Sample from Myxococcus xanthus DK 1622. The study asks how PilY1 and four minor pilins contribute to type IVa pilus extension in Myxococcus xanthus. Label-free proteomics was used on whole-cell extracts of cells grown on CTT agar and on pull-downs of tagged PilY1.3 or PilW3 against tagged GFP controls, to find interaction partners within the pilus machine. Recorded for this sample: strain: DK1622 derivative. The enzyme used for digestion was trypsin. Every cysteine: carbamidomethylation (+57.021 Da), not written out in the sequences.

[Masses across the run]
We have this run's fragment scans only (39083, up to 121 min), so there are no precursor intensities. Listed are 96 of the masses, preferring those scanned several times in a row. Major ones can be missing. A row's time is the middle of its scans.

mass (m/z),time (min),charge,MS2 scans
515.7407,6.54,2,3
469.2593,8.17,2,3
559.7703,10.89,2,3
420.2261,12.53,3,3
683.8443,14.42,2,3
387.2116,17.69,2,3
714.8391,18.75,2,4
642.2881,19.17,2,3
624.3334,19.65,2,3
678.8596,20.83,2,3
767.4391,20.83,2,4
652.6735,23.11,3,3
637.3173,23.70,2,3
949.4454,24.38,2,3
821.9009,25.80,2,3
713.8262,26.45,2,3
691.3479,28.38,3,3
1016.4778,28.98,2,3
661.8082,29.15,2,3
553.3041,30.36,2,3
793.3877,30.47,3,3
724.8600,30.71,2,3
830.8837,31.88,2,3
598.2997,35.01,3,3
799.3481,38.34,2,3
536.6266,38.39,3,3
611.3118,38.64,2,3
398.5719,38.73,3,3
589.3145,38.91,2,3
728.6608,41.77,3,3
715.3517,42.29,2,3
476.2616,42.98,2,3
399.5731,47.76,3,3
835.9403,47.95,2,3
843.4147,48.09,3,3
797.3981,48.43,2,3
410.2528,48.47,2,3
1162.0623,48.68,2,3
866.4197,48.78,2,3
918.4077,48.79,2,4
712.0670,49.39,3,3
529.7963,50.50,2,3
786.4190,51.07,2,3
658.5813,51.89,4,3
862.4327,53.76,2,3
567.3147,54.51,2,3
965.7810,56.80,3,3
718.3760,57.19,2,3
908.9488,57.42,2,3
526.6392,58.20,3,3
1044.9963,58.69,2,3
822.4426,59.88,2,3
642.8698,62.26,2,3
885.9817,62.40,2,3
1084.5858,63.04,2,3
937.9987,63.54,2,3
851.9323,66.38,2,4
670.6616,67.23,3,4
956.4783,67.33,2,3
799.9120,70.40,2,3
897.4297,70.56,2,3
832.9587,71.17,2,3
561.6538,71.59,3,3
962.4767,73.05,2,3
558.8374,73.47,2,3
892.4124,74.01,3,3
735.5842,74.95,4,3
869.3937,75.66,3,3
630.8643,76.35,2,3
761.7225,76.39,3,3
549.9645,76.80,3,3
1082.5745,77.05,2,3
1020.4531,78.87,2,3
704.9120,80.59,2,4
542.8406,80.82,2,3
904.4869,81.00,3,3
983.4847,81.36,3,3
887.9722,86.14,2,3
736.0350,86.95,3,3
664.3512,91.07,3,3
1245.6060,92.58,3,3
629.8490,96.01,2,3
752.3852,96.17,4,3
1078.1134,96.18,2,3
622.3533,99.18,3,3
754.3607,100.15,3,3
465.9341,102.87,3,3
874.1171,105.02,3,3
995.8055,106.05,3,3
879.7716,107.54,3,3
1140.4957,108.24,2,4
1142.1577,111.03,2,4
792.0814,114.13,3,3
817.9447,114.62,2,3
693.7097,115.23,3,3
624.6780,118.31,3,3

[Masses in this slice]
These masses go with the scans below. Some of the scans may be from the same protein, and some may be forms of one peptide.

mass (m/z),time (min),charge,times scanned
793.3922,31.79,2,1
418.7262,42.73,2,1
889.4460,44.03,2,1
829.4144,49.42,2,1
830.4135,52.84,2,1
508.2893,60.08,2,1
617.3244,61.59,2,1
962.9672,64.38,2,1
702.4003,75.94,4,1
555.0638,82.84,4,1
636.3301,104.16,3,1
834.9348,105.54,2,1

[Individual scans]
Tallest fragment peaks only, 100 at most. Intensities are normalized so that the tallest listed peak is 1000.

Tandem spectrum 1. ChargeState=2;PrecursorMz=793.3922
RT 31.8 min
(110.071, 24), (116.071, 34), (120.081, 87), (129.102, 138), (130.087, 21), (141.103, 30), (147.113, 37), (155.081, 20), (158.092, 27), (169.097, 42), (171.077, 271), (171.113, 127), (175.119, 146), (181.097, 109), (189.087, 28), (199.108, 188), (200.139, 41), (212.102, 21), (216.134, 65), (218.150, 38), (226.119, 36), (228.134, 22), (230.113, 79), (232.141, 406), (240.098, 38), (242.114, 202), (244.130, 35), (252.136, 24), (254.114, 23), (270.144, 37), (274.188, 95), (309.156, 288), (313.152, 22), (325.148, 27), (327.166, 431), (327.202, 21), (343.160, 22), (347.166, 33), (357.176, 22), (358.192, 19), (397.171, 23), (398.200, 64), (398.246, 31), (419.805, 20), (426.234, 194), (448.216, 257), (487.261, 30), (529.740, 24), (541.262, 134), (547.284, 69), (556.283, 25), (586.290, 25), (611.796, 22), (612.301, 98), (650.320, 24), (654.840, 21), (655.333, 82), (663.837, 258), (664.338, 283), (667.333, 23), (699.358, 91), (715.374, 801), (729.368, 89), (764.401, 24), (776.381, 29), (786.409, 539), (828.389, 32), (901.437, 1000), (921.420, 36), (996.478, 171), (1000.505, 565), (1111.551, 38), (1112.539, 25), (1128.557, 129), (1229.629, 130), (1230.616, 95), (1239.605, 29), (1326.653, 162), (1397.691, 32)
Best match: STAPTQVDAPAVTDGR [confident, 99%]
From: Protein kinase domain protein (MXAN_2077, Q1DAL7)
Interpreted peaks: 141.103 internal AP-CO | 158.092 y1-NH3 | 169.097 internal AP | 171.077 b2-H2O | 171.113 internal AV | 175.119 y1 | 181.097 internal PT-H2O | 189.087 b2 | 199.108 internal PT | 200.139 internal QV-CO | 212.102 internal TQ-H2O | 228.134 internal QV | 230.113 internal TQ | 232.141 y2 | 242.114 b3-H2O | 252.136 internal TAP-H2O | 270.144 internal TAP | 309.156 internal PTQ-H2O | 327.166 internal PTQ | 343.160 internal QVD | 347.166 y3 | 357.176 b4 | 398.200 internal APTQ | 426.234 internal PTQV | 448.216 y4 | 541.262 internal PTQVD | 547.284 y5 | 586.290 b6 | 612.301 internal PTQVDA | 654.840 y13-H2O²⁺ | 655.333 y13-NH3²⁺ | 663.837 y13²⁺ | 664.338 y13²⁺ iso1 | 667.333 b7-H2O | 699.358 y14²⁺ | 715.374 y7 | 786.409 y8 | 901.437 y9 | 1000.505 y10 | 1111.551 y11-NH3 | 1128.557 y11 | 1229.629 y12 | 1239.605 b13 | 1326.653 y13 | 1397.691 y14

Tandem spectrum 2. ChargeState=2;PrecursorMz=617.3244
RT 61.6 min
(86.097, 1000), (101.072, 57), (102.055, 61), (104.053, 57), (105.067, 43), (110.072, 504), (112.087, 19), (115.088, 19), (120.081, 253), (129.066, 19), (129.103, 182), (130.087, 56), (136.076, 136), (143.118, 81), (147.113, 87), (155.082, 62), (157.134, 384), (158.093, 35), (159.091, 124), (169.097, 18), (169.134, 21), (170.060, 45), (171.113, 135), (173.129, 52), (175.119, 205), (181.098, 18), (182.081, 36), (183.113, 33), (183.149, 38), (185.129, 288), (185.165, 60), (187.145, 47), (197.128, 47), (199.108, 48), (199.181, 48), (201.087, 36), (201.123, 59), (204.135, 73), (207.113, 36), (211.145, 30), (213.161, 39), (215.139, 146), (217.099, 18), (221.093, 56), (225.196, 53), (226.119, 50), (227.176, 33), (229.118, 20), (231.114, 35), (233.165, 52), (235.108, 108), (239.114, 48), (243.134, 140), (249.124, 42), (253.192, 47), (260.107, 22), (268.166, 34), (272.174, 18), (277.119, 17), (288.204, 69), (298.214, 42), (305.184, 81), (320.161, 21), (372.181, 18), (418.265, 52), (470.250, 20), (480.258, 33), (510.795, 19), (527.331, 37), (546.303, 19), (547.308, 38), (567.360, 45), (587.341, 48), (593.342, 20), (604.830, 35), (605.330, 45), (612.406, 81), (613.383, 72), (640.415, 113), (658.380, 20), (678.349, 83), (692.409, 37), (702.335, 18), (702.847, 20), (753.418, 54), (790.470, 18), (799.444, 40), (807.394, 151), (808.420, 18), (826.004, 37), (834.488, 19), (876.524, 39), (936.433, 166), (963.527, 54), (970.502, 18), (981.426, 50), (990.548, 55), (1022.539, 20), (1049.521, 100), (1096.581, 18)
Best match: ALLEEMELTGK [confident, 99%]
From: ABC transporter, ATP-binding protein (MXAN_4750, Q1D361)
Interpreted peaks: 86.097 imm L/I | 102.055 imm E | 104.053 imm M | 129.103 y1-H2O | 130.087 y1-NH3 | 147.113 y1 | 157.134 a2 | 185.129 b2 | 204.135 y2 | 298.214 b3 | 305.184 y3 | 418.265 y4 | 547.308 y5 | 678.349 y6 | 807.394 y7 | 936.433 y8 | 1049.521 y9

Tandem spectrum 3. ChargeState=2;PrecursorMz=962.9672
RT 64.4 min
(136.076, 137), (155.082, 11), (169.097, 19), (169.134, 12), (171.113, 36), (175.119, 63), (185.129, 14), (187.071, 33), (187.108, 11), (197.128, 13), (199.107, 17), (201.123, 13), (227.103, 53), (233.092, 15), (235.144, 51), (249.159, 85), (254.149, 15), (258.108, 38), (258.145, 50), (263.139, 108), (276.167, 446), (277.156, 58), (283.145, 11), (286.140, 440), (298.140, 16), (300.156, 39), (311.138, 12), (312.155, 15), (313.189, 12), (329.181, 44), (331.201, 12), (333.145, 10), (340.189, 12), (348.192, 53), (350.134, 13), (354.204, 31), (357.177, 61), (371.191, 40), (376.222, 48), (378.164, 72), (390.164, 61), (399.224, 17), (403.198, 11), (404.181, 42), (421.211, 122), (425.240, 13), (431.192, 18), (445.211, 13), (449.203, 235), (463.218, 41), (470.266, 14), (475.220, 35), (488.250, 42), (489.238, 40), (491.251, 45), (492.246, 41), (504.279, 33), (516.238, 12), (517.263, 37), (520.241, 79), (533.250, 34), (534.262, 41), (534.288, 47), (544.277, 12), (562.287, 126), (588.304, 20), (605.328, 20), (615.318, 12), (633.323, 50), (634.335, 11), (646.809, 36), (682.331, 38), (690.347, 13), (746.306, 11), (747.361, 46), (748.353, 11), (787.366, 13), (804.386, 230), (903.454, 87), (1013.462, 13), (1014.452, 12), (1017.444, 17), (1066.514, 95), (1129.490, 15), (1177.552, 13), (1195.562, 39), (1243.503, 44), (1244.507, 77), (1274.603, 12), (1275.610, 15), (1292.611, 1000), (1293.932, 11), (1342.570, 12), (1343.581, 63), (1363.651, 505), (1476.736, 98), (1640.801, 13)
Best match: ADVYIAPEYVGGGELDTR [confident, 99%]
From: Protein kinase domain protein (MXAN_2077, Q1DAL7)
Interpreted peaks: 136.076 imm Y | 169.097 internal AP | 175.119 y1 | 185.129 internal IA | 187.071 b2 | 199.107 internal PE-CO | 227.103 internal PE | 235.144 internal VY-CO | 249.159 internal YI-CO | 258.145 a3 | 263.139 internal VY | 276.167 y2 | 277.156 internal YI | 286.140 b3 | 298.140 internal APE | 300.156 internal GEL | 348.192 internal YIA | 357.177 internal GGEL | 376.222 internal VYI | 378.164 internal DVY | 390.164 internal PEY | 421.211 a4 | 431.192 b4-H2O | 449.203 b4 | 489.238 internal PEYV | 491.251 internal DVYI | 504.279 y4 | 534.288 a5 | 544.277 b5-H2O | 562.287 b5 | 605.328 a6 | 615.318 b6-H2O | 633.323 b6 | 646.809 y12²⁺ | 682.331 y13²⁺ | 690.347 y6 | 747.361 y7 | 804.386 y8 | 903.454 y9 | 1066.514 y10 | 1177.552 y11-H2O | 1195.562 y11 | 1274.603 b13-H2O | 1275.610 b13-H2O iso1 | 1292.611 b13 | 1363.651 y13 | 1476.736 y14

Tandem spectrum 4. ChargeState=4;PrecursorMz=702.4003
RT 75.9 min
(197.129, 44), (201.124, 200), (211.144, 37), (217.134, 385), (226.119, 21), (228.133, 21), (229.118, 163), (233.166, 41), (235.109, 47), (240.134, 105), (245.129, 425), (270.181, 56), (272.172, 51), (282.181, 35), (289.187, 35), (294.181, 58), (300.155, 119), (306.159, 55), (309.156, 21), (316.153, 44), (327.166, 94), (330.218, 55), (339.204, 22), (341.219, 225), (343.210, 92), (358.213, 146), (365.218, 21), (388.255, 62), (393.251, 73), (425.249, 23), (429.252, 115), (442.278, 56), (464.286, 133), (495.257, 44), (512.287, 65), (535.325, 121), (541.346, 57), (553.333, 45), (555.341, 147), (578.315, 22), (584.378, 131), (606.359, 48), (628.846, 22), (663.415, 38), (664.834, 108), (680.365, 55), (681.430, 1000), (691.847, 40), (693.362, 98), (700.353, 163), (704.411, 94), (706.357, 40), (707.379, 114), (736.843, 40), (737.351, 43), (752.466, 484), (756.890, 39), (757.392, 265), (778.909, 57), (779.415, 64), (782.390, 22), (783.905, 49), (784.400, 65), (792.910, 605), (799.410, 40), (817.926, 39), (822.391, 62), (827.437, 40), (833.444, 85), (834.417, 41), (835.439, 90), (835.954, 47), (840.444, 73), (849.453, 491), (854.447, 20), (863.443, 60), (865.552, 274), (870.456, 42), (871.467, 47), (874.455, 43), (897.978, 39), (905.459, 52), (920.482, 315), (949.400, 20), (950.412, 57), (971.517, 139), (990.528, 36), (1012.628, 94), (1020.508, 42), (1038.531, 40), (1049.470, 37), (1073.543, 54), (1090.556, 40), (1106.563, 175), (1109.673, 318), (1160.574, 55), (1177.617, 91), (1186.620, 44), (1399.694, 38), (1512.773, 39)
Best match: GKPAASPAPQHLTEQALPFIAPPVVAAK [fairly confident, 90%]
From: Protein kinase domain protein (MXAN_2077, Q1DAL7)
Interpreted peaks: 197.129 internal PV | 201.124 y2-NH3 | 211.144 internal LP | 217.134 internal PF-CO | 226.119 internal PQ | 240.134 internal PAA | 245.129 internal PF | 270.181 internal VVA | 282.181 internal ALP | 289.187 y3 | 294.181 internal PPV | 327.166 internal PAAS | 341.219 y7²⁺ | 358.213 internal LPF | 365.218 internal APPV | 388.255 y4 | 393.251 internal PPVV | 425.249 b5 | 429.252 internal ALPF | 464.286 internal PPVVA | 495.257 b6-NH3 | 512.287 b6 | 535.325 internal PPVVAA | 555.341 y11²⁺ | 578.315 b12²⁺ | 584.378 y6 | 628.846 b13²⁺ | 681.430 y7 | 693.362 b14²⁺ | 706.357 internal PQHLTE | 752.466 y8 | 757.392 b15²⁺ | 783.905 b16-H2O²⁺ | 784.400 b16-NH3²⁺ | 792.910 b16²⁺ | 840.444 b17-H2O²⁺ | 849.453 b17²⁺ | 865.552 y9 | 897.978 b18²⁺ | 971.517 b19²⁺ | 1012.628 y10 | 1109.673 y11

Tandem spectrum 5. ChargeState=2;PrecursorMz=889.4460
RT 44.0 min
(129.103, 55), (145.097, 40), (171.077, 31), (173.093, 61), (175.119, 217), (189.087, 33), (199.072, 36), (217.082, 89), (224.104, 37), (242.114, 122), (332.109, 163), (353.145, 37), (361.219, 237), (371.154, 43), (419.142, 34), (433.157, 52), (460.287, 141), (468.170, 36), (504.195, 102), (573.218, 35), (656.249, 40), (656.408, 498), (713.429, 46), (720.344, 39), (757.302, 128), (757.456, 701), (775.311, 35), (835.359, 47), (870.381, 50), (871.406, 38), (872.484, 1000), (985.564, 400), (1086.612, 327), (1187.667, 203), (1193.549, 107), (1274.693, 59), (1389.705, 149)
Best match: no reliable match

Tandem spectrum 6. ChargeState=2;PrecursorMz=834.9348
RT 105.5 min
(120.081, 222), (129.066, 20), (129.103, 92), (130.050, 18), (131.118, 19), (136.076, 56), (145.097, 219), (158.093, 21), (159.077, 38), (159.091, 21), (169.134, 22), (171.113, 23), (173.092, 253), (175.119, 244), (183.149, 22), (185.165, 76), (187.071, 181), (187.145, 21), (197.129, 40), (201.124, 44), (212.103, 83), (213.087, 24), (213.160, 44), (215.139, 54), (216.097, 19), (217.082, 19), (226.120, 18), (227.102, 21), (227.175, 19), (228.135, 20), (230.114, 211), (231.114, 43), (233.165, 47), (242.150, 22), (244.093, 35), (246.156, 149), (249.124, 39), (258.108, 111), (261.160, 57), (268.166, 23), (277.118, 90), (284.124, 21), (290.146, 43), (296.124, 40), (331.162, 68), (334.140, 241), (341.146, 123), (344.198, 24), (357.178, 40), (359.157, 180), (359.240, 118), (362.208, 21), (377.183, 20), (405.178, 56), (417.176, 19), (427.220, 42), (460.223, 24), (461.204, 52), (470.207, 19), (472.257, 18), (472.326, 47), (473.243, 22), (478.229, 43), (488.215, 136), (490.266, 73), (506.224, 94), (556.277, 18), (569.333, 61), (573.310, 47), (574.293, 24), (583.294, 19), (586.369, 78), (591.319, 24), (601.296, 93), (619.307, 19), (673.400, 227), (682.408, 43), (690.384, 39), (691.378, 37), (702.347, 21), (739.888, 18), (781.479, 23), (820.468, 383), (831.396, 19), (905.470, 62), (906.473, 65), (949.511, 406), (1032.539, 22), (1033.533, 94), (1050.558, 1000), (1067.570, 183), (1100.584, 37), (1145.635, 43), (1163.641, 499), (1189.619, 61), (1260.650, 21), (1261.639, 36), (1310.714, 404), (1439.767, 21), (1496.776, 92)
Best match: TAGEFLTEFSNILAR [confident, 99%]
From: Protein kinase domain protein (MXAN_2077, Q1DAL7)
Interpreted peaks: 120.081 imm F | 129.066 internal AG | 145.097 a2 | 158.093 y1-NH3 | 159.077 internal GE-CO | 173.092 b2 | 175.119 y1 | 187.071 internal GE | 187.145 internal LT-CO | 197.129 internal LT-H2O | 212.103 b3-H2O | 215.139 internal LT | 227.175 internal IL | 228.135 internal NI | 230.114 b3 | 233.165 internal FL-CO | 246.156 y2 | 249.124 internal EF-CO | 258.108 internal AGE | 261.160 internal FL | 277.118 internal EF | 331.162 a4 | 334.140 internal GEF | 341.146 b4-H2O | 344.198 internal FLT-H2O | 359.157 b4 | 359.240 y3 | 362.208 internal FLT | 405.178 internal AGEF | 472.326 y4 | 478.229 a5 | 488.215 b5-H2O | 506.224 b5 | 586.369 y5 | 601.296 b6-H2O | 619.307 b6 | 673.400 y6 | 702.347 b7-H2O | 739.888 y13-H2O²⁺ | 820.468 y7 | 831.396 b8-H2O | 949.511 y8 | 1032.539 y9-H2O | 1033.533 y9-NH3 | 1050.558 y9 | 1145.635 y10-H2O | 1163.641 y10 | 1310.714 y11 | 1439.767 y12 | 1496.776 y13
Further peaks fit a co-eluting peptide: VLDGAILVLCSVAGVQSQSITVDR/3 at m/z 834.11, with 213.160 b2 | 290.146 y2 | 490.266 y4 | 569.333 b6 | 690.384 y6 | 781.479 b8 | 905.470 y8 | 1189.619 y11 | 1260.650 y12

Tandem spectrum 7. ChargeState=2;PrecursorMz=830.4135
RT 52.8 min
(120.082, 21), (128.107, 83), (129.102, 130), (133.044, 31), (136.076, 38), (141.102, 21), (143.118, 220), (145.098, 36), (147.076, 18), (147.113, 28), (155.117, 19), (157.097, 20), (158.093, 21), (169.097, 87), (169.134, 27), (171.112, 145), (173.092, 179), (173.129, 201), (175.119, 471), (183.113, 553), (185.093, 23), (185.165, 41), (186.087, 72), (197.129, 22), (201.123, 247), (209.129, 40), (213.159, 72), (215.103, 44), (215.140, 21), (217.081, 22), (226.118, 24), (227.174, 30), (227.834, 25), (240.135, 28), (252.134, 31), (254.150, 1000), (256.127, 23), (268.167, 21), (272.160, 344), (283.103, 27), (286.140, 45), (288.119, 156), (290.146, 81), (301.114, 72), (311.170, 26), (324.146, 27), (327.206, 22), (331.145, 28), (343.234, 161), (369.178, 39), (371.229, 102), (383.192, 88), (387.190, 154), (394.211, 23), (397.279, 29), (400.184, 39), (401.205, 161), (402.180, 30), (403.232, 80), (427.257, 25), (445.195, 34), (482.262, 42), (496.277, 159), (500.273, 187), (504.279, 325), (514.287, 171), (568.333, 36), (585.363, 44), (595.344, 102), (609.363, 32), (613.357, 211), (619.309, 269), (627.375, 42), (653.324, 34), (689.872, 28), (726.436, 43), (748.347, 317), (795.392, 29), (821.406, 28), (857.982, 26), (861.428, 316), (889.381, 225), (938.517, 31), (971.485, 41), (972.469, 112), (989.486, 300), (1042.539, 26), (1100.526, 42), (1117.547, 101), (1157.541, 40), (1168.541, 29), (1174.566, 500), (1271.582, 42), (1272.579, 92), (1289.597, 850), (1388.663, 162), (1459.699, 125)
Best match: VTAVDGQQLEDTLDR [confident, 99%]
From: Lipoprotein (MXAN_3573, Q1D6G0)
Interpreted peaks: 143.118 internal AV-CO | 145.098 internal TA-CO | 158.093 y1-NH3 | 171.112 internal AV | 173.092 internal TA | 173.129 a2 | 175.119 y1 | 183.113 b2-H2O | 186.087 internal GQ | 197.129 internal TL-H2O | 201.123 b2 | 215.103 internal VD | 215.140 internal TL | 217.081 internal DT | 254.150 b3-H2O | 272.160 b3 | 286.140 internal AVD | 290.146 y2 | 301.114 internal DGQ | 343.234 a4 | 371.229 b4 | 387.190 internal TAVD | 400.184 internal VDGQ | 403.232 y3 | 445.195 internal DTLD | 504.279 y4 | 619.309 y5 | 653.324 b7-H2O | 748.347 y6 | 821.406 prec-H2O²⁺ | 861.428 y7 | 971.485 y8-H2O | 972.469 y8-NH3 | 989.486 y8 | 1100.526 y9-NH3 | 1117.547 y9 | 1157.541 y10-NH3 | 1174.566 y10 | 1271.582 y11-H2O | 1272.579 y11-NH3 | 1289.597 y11 | 1388.663 y12 | 1459.699 y13

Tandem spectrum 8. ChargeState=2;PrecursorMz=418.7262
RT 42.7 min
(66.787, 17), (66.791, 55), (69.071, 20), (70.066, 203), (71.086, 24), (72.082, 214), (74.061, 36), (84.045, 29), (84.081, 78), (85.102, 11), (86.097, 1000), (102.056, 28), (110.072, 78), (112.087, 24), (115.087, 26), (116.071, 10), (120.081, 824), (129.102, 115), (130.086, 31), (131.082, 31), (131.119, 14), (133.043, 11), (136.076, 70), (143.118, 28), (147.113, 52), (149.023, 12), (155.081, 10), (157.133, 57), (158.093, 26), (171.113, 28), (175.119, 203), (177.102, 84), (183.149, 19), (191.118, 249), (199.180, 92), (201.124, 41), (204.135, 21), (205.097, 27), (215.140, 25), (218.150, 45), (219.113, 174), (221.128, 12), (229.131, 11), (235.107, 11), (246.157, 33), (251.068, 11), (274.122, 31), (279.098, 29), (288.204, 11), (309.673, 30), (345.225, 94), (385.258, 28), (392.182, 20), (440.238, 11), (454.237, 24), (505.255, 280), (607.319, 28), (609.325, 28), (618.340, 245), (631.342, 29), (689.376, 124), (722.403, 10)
Best match: FAICVAR [confident, 99%]
From: 6,7-dimethyl-8-ribityllumazine synthase (ribH, Q1D349)
Interpreted peaks: 72.082 imm V | 86.097 imm L/I | 112.087 imm R-NH3 | 120.081 imm F | 133.043 imm C(cam) | 143.118 internal VA-CO | 158.093 y1-NH3 | 171.113 internal VA | 175.119 y1 | 191.118 a2 | 219.113 b2 | 229.131 y2-NH3 | 246.157 y2 | 274.122 internal IC | 309.673 y5²⁺ | 345.225 y3 | 505.255 y4 | 618.340 y5 | 689.376 y6

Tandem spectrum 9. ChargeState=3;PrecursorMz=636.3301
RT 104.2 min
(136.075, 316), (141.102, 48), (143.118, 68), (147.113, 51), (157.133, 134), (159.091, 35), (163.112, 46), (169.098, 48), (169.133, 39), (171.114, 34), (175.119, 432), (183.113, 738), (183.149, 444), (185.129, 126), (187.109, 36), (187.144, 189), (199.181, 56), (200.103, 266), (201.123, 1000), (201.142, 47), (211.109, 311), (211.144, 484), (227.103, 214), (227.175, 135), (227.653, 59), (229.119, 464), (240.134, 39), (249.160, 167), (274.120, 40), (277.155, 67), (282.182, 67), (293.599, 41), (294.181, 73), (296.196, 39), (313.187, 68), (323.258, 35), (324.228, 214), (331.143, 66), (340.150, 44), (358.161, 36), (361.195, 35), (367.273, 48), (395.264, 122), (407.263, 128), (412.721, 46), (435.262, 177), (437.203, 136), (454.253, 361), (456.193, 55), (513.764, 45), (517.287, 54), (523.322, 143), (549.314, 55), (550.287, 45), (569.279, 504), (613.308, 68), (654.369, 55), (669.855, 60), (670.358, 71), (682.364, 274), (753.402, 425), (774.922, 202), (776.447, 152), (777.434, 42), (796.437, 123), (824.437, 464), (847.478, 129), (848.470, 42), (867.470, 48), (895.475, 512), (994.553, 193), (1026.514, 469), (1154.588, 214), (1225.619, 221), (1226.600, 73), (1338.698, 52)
Best match: EVEPLLAQMAAALDAAHR as its M+1 isotope [fairly confident, 90%]
From: Protein kinase domain protein (MXAN_2077, Q1DAL7)
Interpreted peaks: 157.133 internal LA-CO | 175.119 y1 | 183.149 internal PL-CO | 185.129 internal LA | 199.181 internal LL-CO | 200.103 internal AQ | 201.123 a2 | 211.109 b2-H2O | 211.144 internal PL | 227.103 internal EP | 227.175 internal LL | 229.119 b2 | 274.120 internal MAA | 313.187 internal LAQ | 324.228 internal PLL | 331.143 internal AQM | 340.150 b3-H2O | 358.161 b3 | 395.264 internal PLLA | 412.721 y8²⁺ | 437.203 b4-H2O | 454.253 y4 | 513.764 y10²⁺ | 523.322 internal PLLAQ | 550.287 b5-H2O | 569.279 y5 | 613.308 y12²⁺ | 654.369 internal PLLAQM | 669.855 y13²⁺ | 670.358 y13²⁺ iso1 | 682.364 y6 | 753.402 y7 | 774.922 y15²⁺ | 824.437 y8 | 895.475 y9 | 1026.514 y10 | 1225.619 y12 | 1338.698 y13

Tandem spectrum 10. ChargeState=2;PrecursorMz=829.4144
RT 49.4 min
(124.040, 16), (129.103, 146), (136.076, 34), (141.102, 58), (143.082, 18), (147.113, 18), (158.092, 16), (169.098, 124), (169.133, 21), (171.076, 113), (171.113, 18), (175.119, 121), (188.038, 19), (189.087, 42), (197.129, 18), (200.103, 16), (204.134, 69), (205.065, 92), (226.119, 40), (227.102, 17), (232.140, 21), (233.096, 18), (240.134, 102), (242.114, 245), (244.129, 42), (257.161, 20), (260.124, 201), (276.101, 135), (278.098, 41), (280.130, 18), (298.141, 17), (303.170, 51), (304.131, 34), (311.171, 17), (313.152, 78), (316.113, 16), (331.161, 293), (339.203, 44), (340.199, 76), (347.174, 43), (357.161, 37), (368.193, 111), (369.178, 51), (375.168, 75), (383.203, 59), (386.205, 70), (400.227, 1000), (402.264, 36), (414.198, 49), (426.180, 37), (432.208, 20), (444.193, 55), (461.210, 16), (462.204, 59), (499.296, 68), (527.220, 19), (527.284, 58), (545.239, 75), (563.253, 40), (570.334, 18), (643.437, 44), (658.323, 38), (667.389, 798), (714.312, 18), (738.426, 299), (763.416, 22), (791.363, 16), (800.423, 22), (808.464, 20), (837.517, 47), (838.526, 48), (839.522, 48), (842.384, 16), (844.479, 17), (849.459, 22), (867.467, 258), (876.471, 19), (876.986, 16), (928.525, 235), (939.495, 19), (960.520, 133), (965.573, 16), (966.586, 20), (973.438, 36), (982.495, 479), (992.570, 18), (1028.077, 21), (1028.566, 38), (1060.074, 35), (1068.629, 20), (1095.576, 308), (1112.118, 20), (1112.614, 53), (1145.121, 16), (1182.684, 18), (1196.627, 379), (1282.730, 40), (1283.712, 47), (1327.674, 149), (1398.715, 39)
Best match: STAAMTLDEAPAVPAGR [confident, 99%]
From: Protein kinase domain protein (MXAN_2077, Q1DAL7)
Interpreted peaks: 141.102 internal AP-CO | 143.082 internal AA | 158.092 y1-NH3 | 169.098 internal AP | 169.133 internal VP-CO | 171.076 b2-H2O | 171.113 internal AV | 175.119 y1 | 189.087 b2 | 197.129 internal VP | 226.119 internal PAG | 232.140 y2 | 233.096 internal MT | 240.134 internal APA | 242.114 b3-H2O | 244.129 internal TAA | 260.124 b3 | 280.130 internal EAP-H2O | 298.141 internal EAP | 304.131 internal AMT | 313.152 b4-H2O | 316.113 internal DEA | 331.161 b4 | 339.203 internal APAV | 369.178 internal EAPA | 375.168 internal TAAM | 383.203 y4-NH3 | 400.227 y4 | 444.193 b5-H2O | 461.210 internal MTLD | 462.204 b5 | 499.296 y5 | 545.239 b6-H2O | 563.253 b6 | 570.334 y6 | 658.323 b7-H2O | 667.389 y7 | 738.426 y8 | 791.363 b8 | 849.459 y9-H2O | 867.467 y9 | 973.438 b10-H2O | 982.495 y10 | 1095.576 y11 | 1196.627 y12 | 1327.674 y13 | 1398.715 y14

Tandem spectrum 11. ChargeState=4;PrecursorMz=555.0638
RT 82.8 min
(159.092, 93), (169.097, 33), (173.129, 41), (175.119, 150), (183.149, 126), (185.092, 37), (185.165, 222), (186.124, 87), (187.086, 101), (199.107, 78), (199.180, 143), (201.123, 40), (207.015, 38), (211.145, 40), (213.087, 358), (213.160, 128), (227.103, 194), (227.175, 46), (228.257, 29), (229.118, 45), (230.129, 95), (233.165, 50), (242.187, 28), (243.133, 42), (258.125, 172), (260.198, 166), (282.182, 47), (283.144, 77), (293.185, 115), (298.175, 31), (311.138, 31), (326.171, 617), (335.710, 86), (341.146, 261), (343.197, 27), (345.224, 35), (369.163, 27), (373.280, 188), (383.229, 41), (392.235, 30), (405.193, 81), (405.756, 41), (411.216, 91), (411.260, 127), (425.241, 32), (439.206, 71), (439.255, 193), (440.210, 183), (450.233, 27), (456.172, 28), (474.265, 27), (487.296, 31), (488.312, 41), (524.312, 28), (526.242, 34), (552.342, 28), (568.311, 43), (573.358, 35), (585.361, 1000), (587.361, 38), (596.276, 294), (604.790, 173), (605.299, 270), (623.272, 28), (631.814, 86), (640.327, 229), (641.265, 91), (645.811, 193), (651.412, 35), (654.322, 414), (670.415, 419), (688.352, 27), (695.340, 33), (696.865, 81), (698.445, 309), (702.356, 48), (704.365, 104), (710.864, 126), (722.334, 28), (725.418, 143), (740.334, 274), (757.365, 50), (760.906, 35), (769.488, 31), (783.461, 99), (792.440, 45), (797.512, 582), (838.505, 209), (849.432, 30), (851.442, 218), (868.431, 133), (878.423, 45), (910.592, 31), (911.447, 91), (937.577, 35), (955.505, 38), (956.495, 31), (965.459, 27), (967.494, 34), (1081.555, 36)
Best match: FGPHSDVKPENVIVLPDLLK [confident, 99%]
From: Protein kinase domain protein (MXAN_2077, Q1DAL7)
Interpreted peaks: 187.086 b2-H2O | 242.187 y2-H2O | 260.198 y2 | 293.185 y5²⁺ | 326.171 internal LPD | 341.146 internal PEN | 343.197 internal DVK | 373.280 y3 | 411.216 a4 | 425.241 internal VLPD | 439.206 b4 | 439.255 internal LPDL | 440.210 internal PENV | 488.312 y4 | 526.242 b5 | 585.361 y5 | 596.276 b11-NH3²⁺ | 604.790 b11²⁺ | 641.265 b6 | 645.811 b12-NH3²⁺ | 654.322 b12²⁺ | 698.445 y6 | 702.356 b13-NH3²⁺ | 710.864 b13²⁺ | 722.334 b7-H2O | 740.334 b7 | 797.512 y7 | 868.431 b8 | 910.592 y8

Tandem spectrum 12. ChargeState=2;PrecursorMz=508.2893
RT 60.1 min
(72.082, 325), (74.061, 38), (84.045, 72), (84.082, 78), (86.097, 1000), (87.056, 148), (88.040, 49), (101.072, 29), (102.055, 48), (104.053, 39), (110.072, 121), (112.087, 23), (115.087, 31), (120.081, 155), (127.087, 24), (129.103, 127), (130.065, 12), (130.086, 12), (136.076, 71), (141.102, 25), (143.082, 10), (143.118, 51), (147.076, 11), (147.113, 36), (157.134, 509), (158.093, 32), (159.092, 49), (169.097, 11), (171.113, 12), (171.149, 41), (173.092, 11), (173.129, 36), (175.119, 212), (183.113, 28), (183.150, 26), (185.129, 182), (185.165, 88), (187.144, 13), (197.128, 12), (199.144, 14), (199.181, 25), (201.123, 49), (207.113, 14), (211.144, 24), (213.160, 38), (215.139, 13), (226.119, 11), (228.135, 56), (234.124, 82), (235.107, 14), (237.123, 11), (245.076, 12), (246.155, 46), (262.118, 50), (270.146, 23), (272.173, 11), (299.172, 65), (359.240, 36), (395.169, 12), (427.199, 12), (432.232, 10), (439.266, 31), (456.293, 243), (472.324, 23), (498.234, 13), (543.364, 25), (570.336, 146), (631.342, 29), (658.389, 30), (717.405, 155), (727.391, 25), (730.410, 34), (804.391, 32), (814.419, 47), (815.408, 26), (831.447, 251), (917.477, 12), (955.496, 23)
Best match: ALNFNPLAR [confident, 99%]
From: Protein kinase domain protein (MXAN_2077, Q1DAL7)
Interpreted peaks: 86.097 imm L/I | 87.056 imm N | 112.087 imm R-NH3 | 120.081 imm F | 157.134 a2 | 158.093 y1-NH3 | 175.119 y1 | 183.150 internal PL-CO | 185.129 b2 | 211.144 internal PL | 228.135 internal LN | 234.124 internal NF-CO | 246.155 y2 | 262.118 internal NF | 299.172 b3 | 359.240 y3 | 439.266 y4-NH3 | 456.293 y4 | 570.336 y5 | 717.405 y6 | 814.419 y7-NH3 | 831.447 y7

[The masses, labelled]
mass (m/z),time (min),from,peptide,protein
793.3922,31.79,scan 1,STAPTQVDAPAVTDGR,Protein kinase domain protein (Q1DAL7)
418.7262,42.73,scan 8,FAICVAR,ribH
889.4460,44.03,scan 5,unknown,-
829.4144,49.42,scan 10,STAAMTLDEAPAVPAGR,Protein kinase domain protein (Q1DAL7)
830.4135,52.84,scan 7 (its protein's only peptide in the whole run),VTAVDGQQLEDTLDR,Lipoprotein (Q1D6G0) (rests on one peptide)
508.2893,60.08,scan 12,ALNFNPLAR,Protein kinase domain protein (Q1DAL7)
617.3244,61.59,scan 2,ALLEEMELTGK,"ABC transporter, ATP-binding protein (Q1D361)"
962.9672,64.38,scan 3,ADVYIAPEYVGGGELDTR,Protein kinase domain protein (Q1DAL7)
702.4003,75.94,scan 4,GKPAASPAPQHLTEQALPFIAPPVVAAK,Protein kinase domain protein (Q1DAL7)
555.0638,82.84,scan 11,FGPHSDVKPENVIVLPDLLK,Protein kinase domain protein (Q1DAL7)
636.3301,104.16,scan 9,EVEPLLAQMAAALDAAHR as its M+1 isotope,Protein kinase domain protein (Q1DAL7)
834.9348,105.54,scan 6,TAGEFLTEFSNILAR,Protein kinase domain protein (Q1DAL7)

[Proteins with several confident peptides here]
- Scans 1, 3, 4, 6, 9, 10, 11 and 12: 8 peptides of Protein kinase domain protein (MXAN_2077, Q1DAL7). These scans cover residues 158-195, 219-236, 281-289, 292-306, 393-420 and 466-498 of its 842 residues.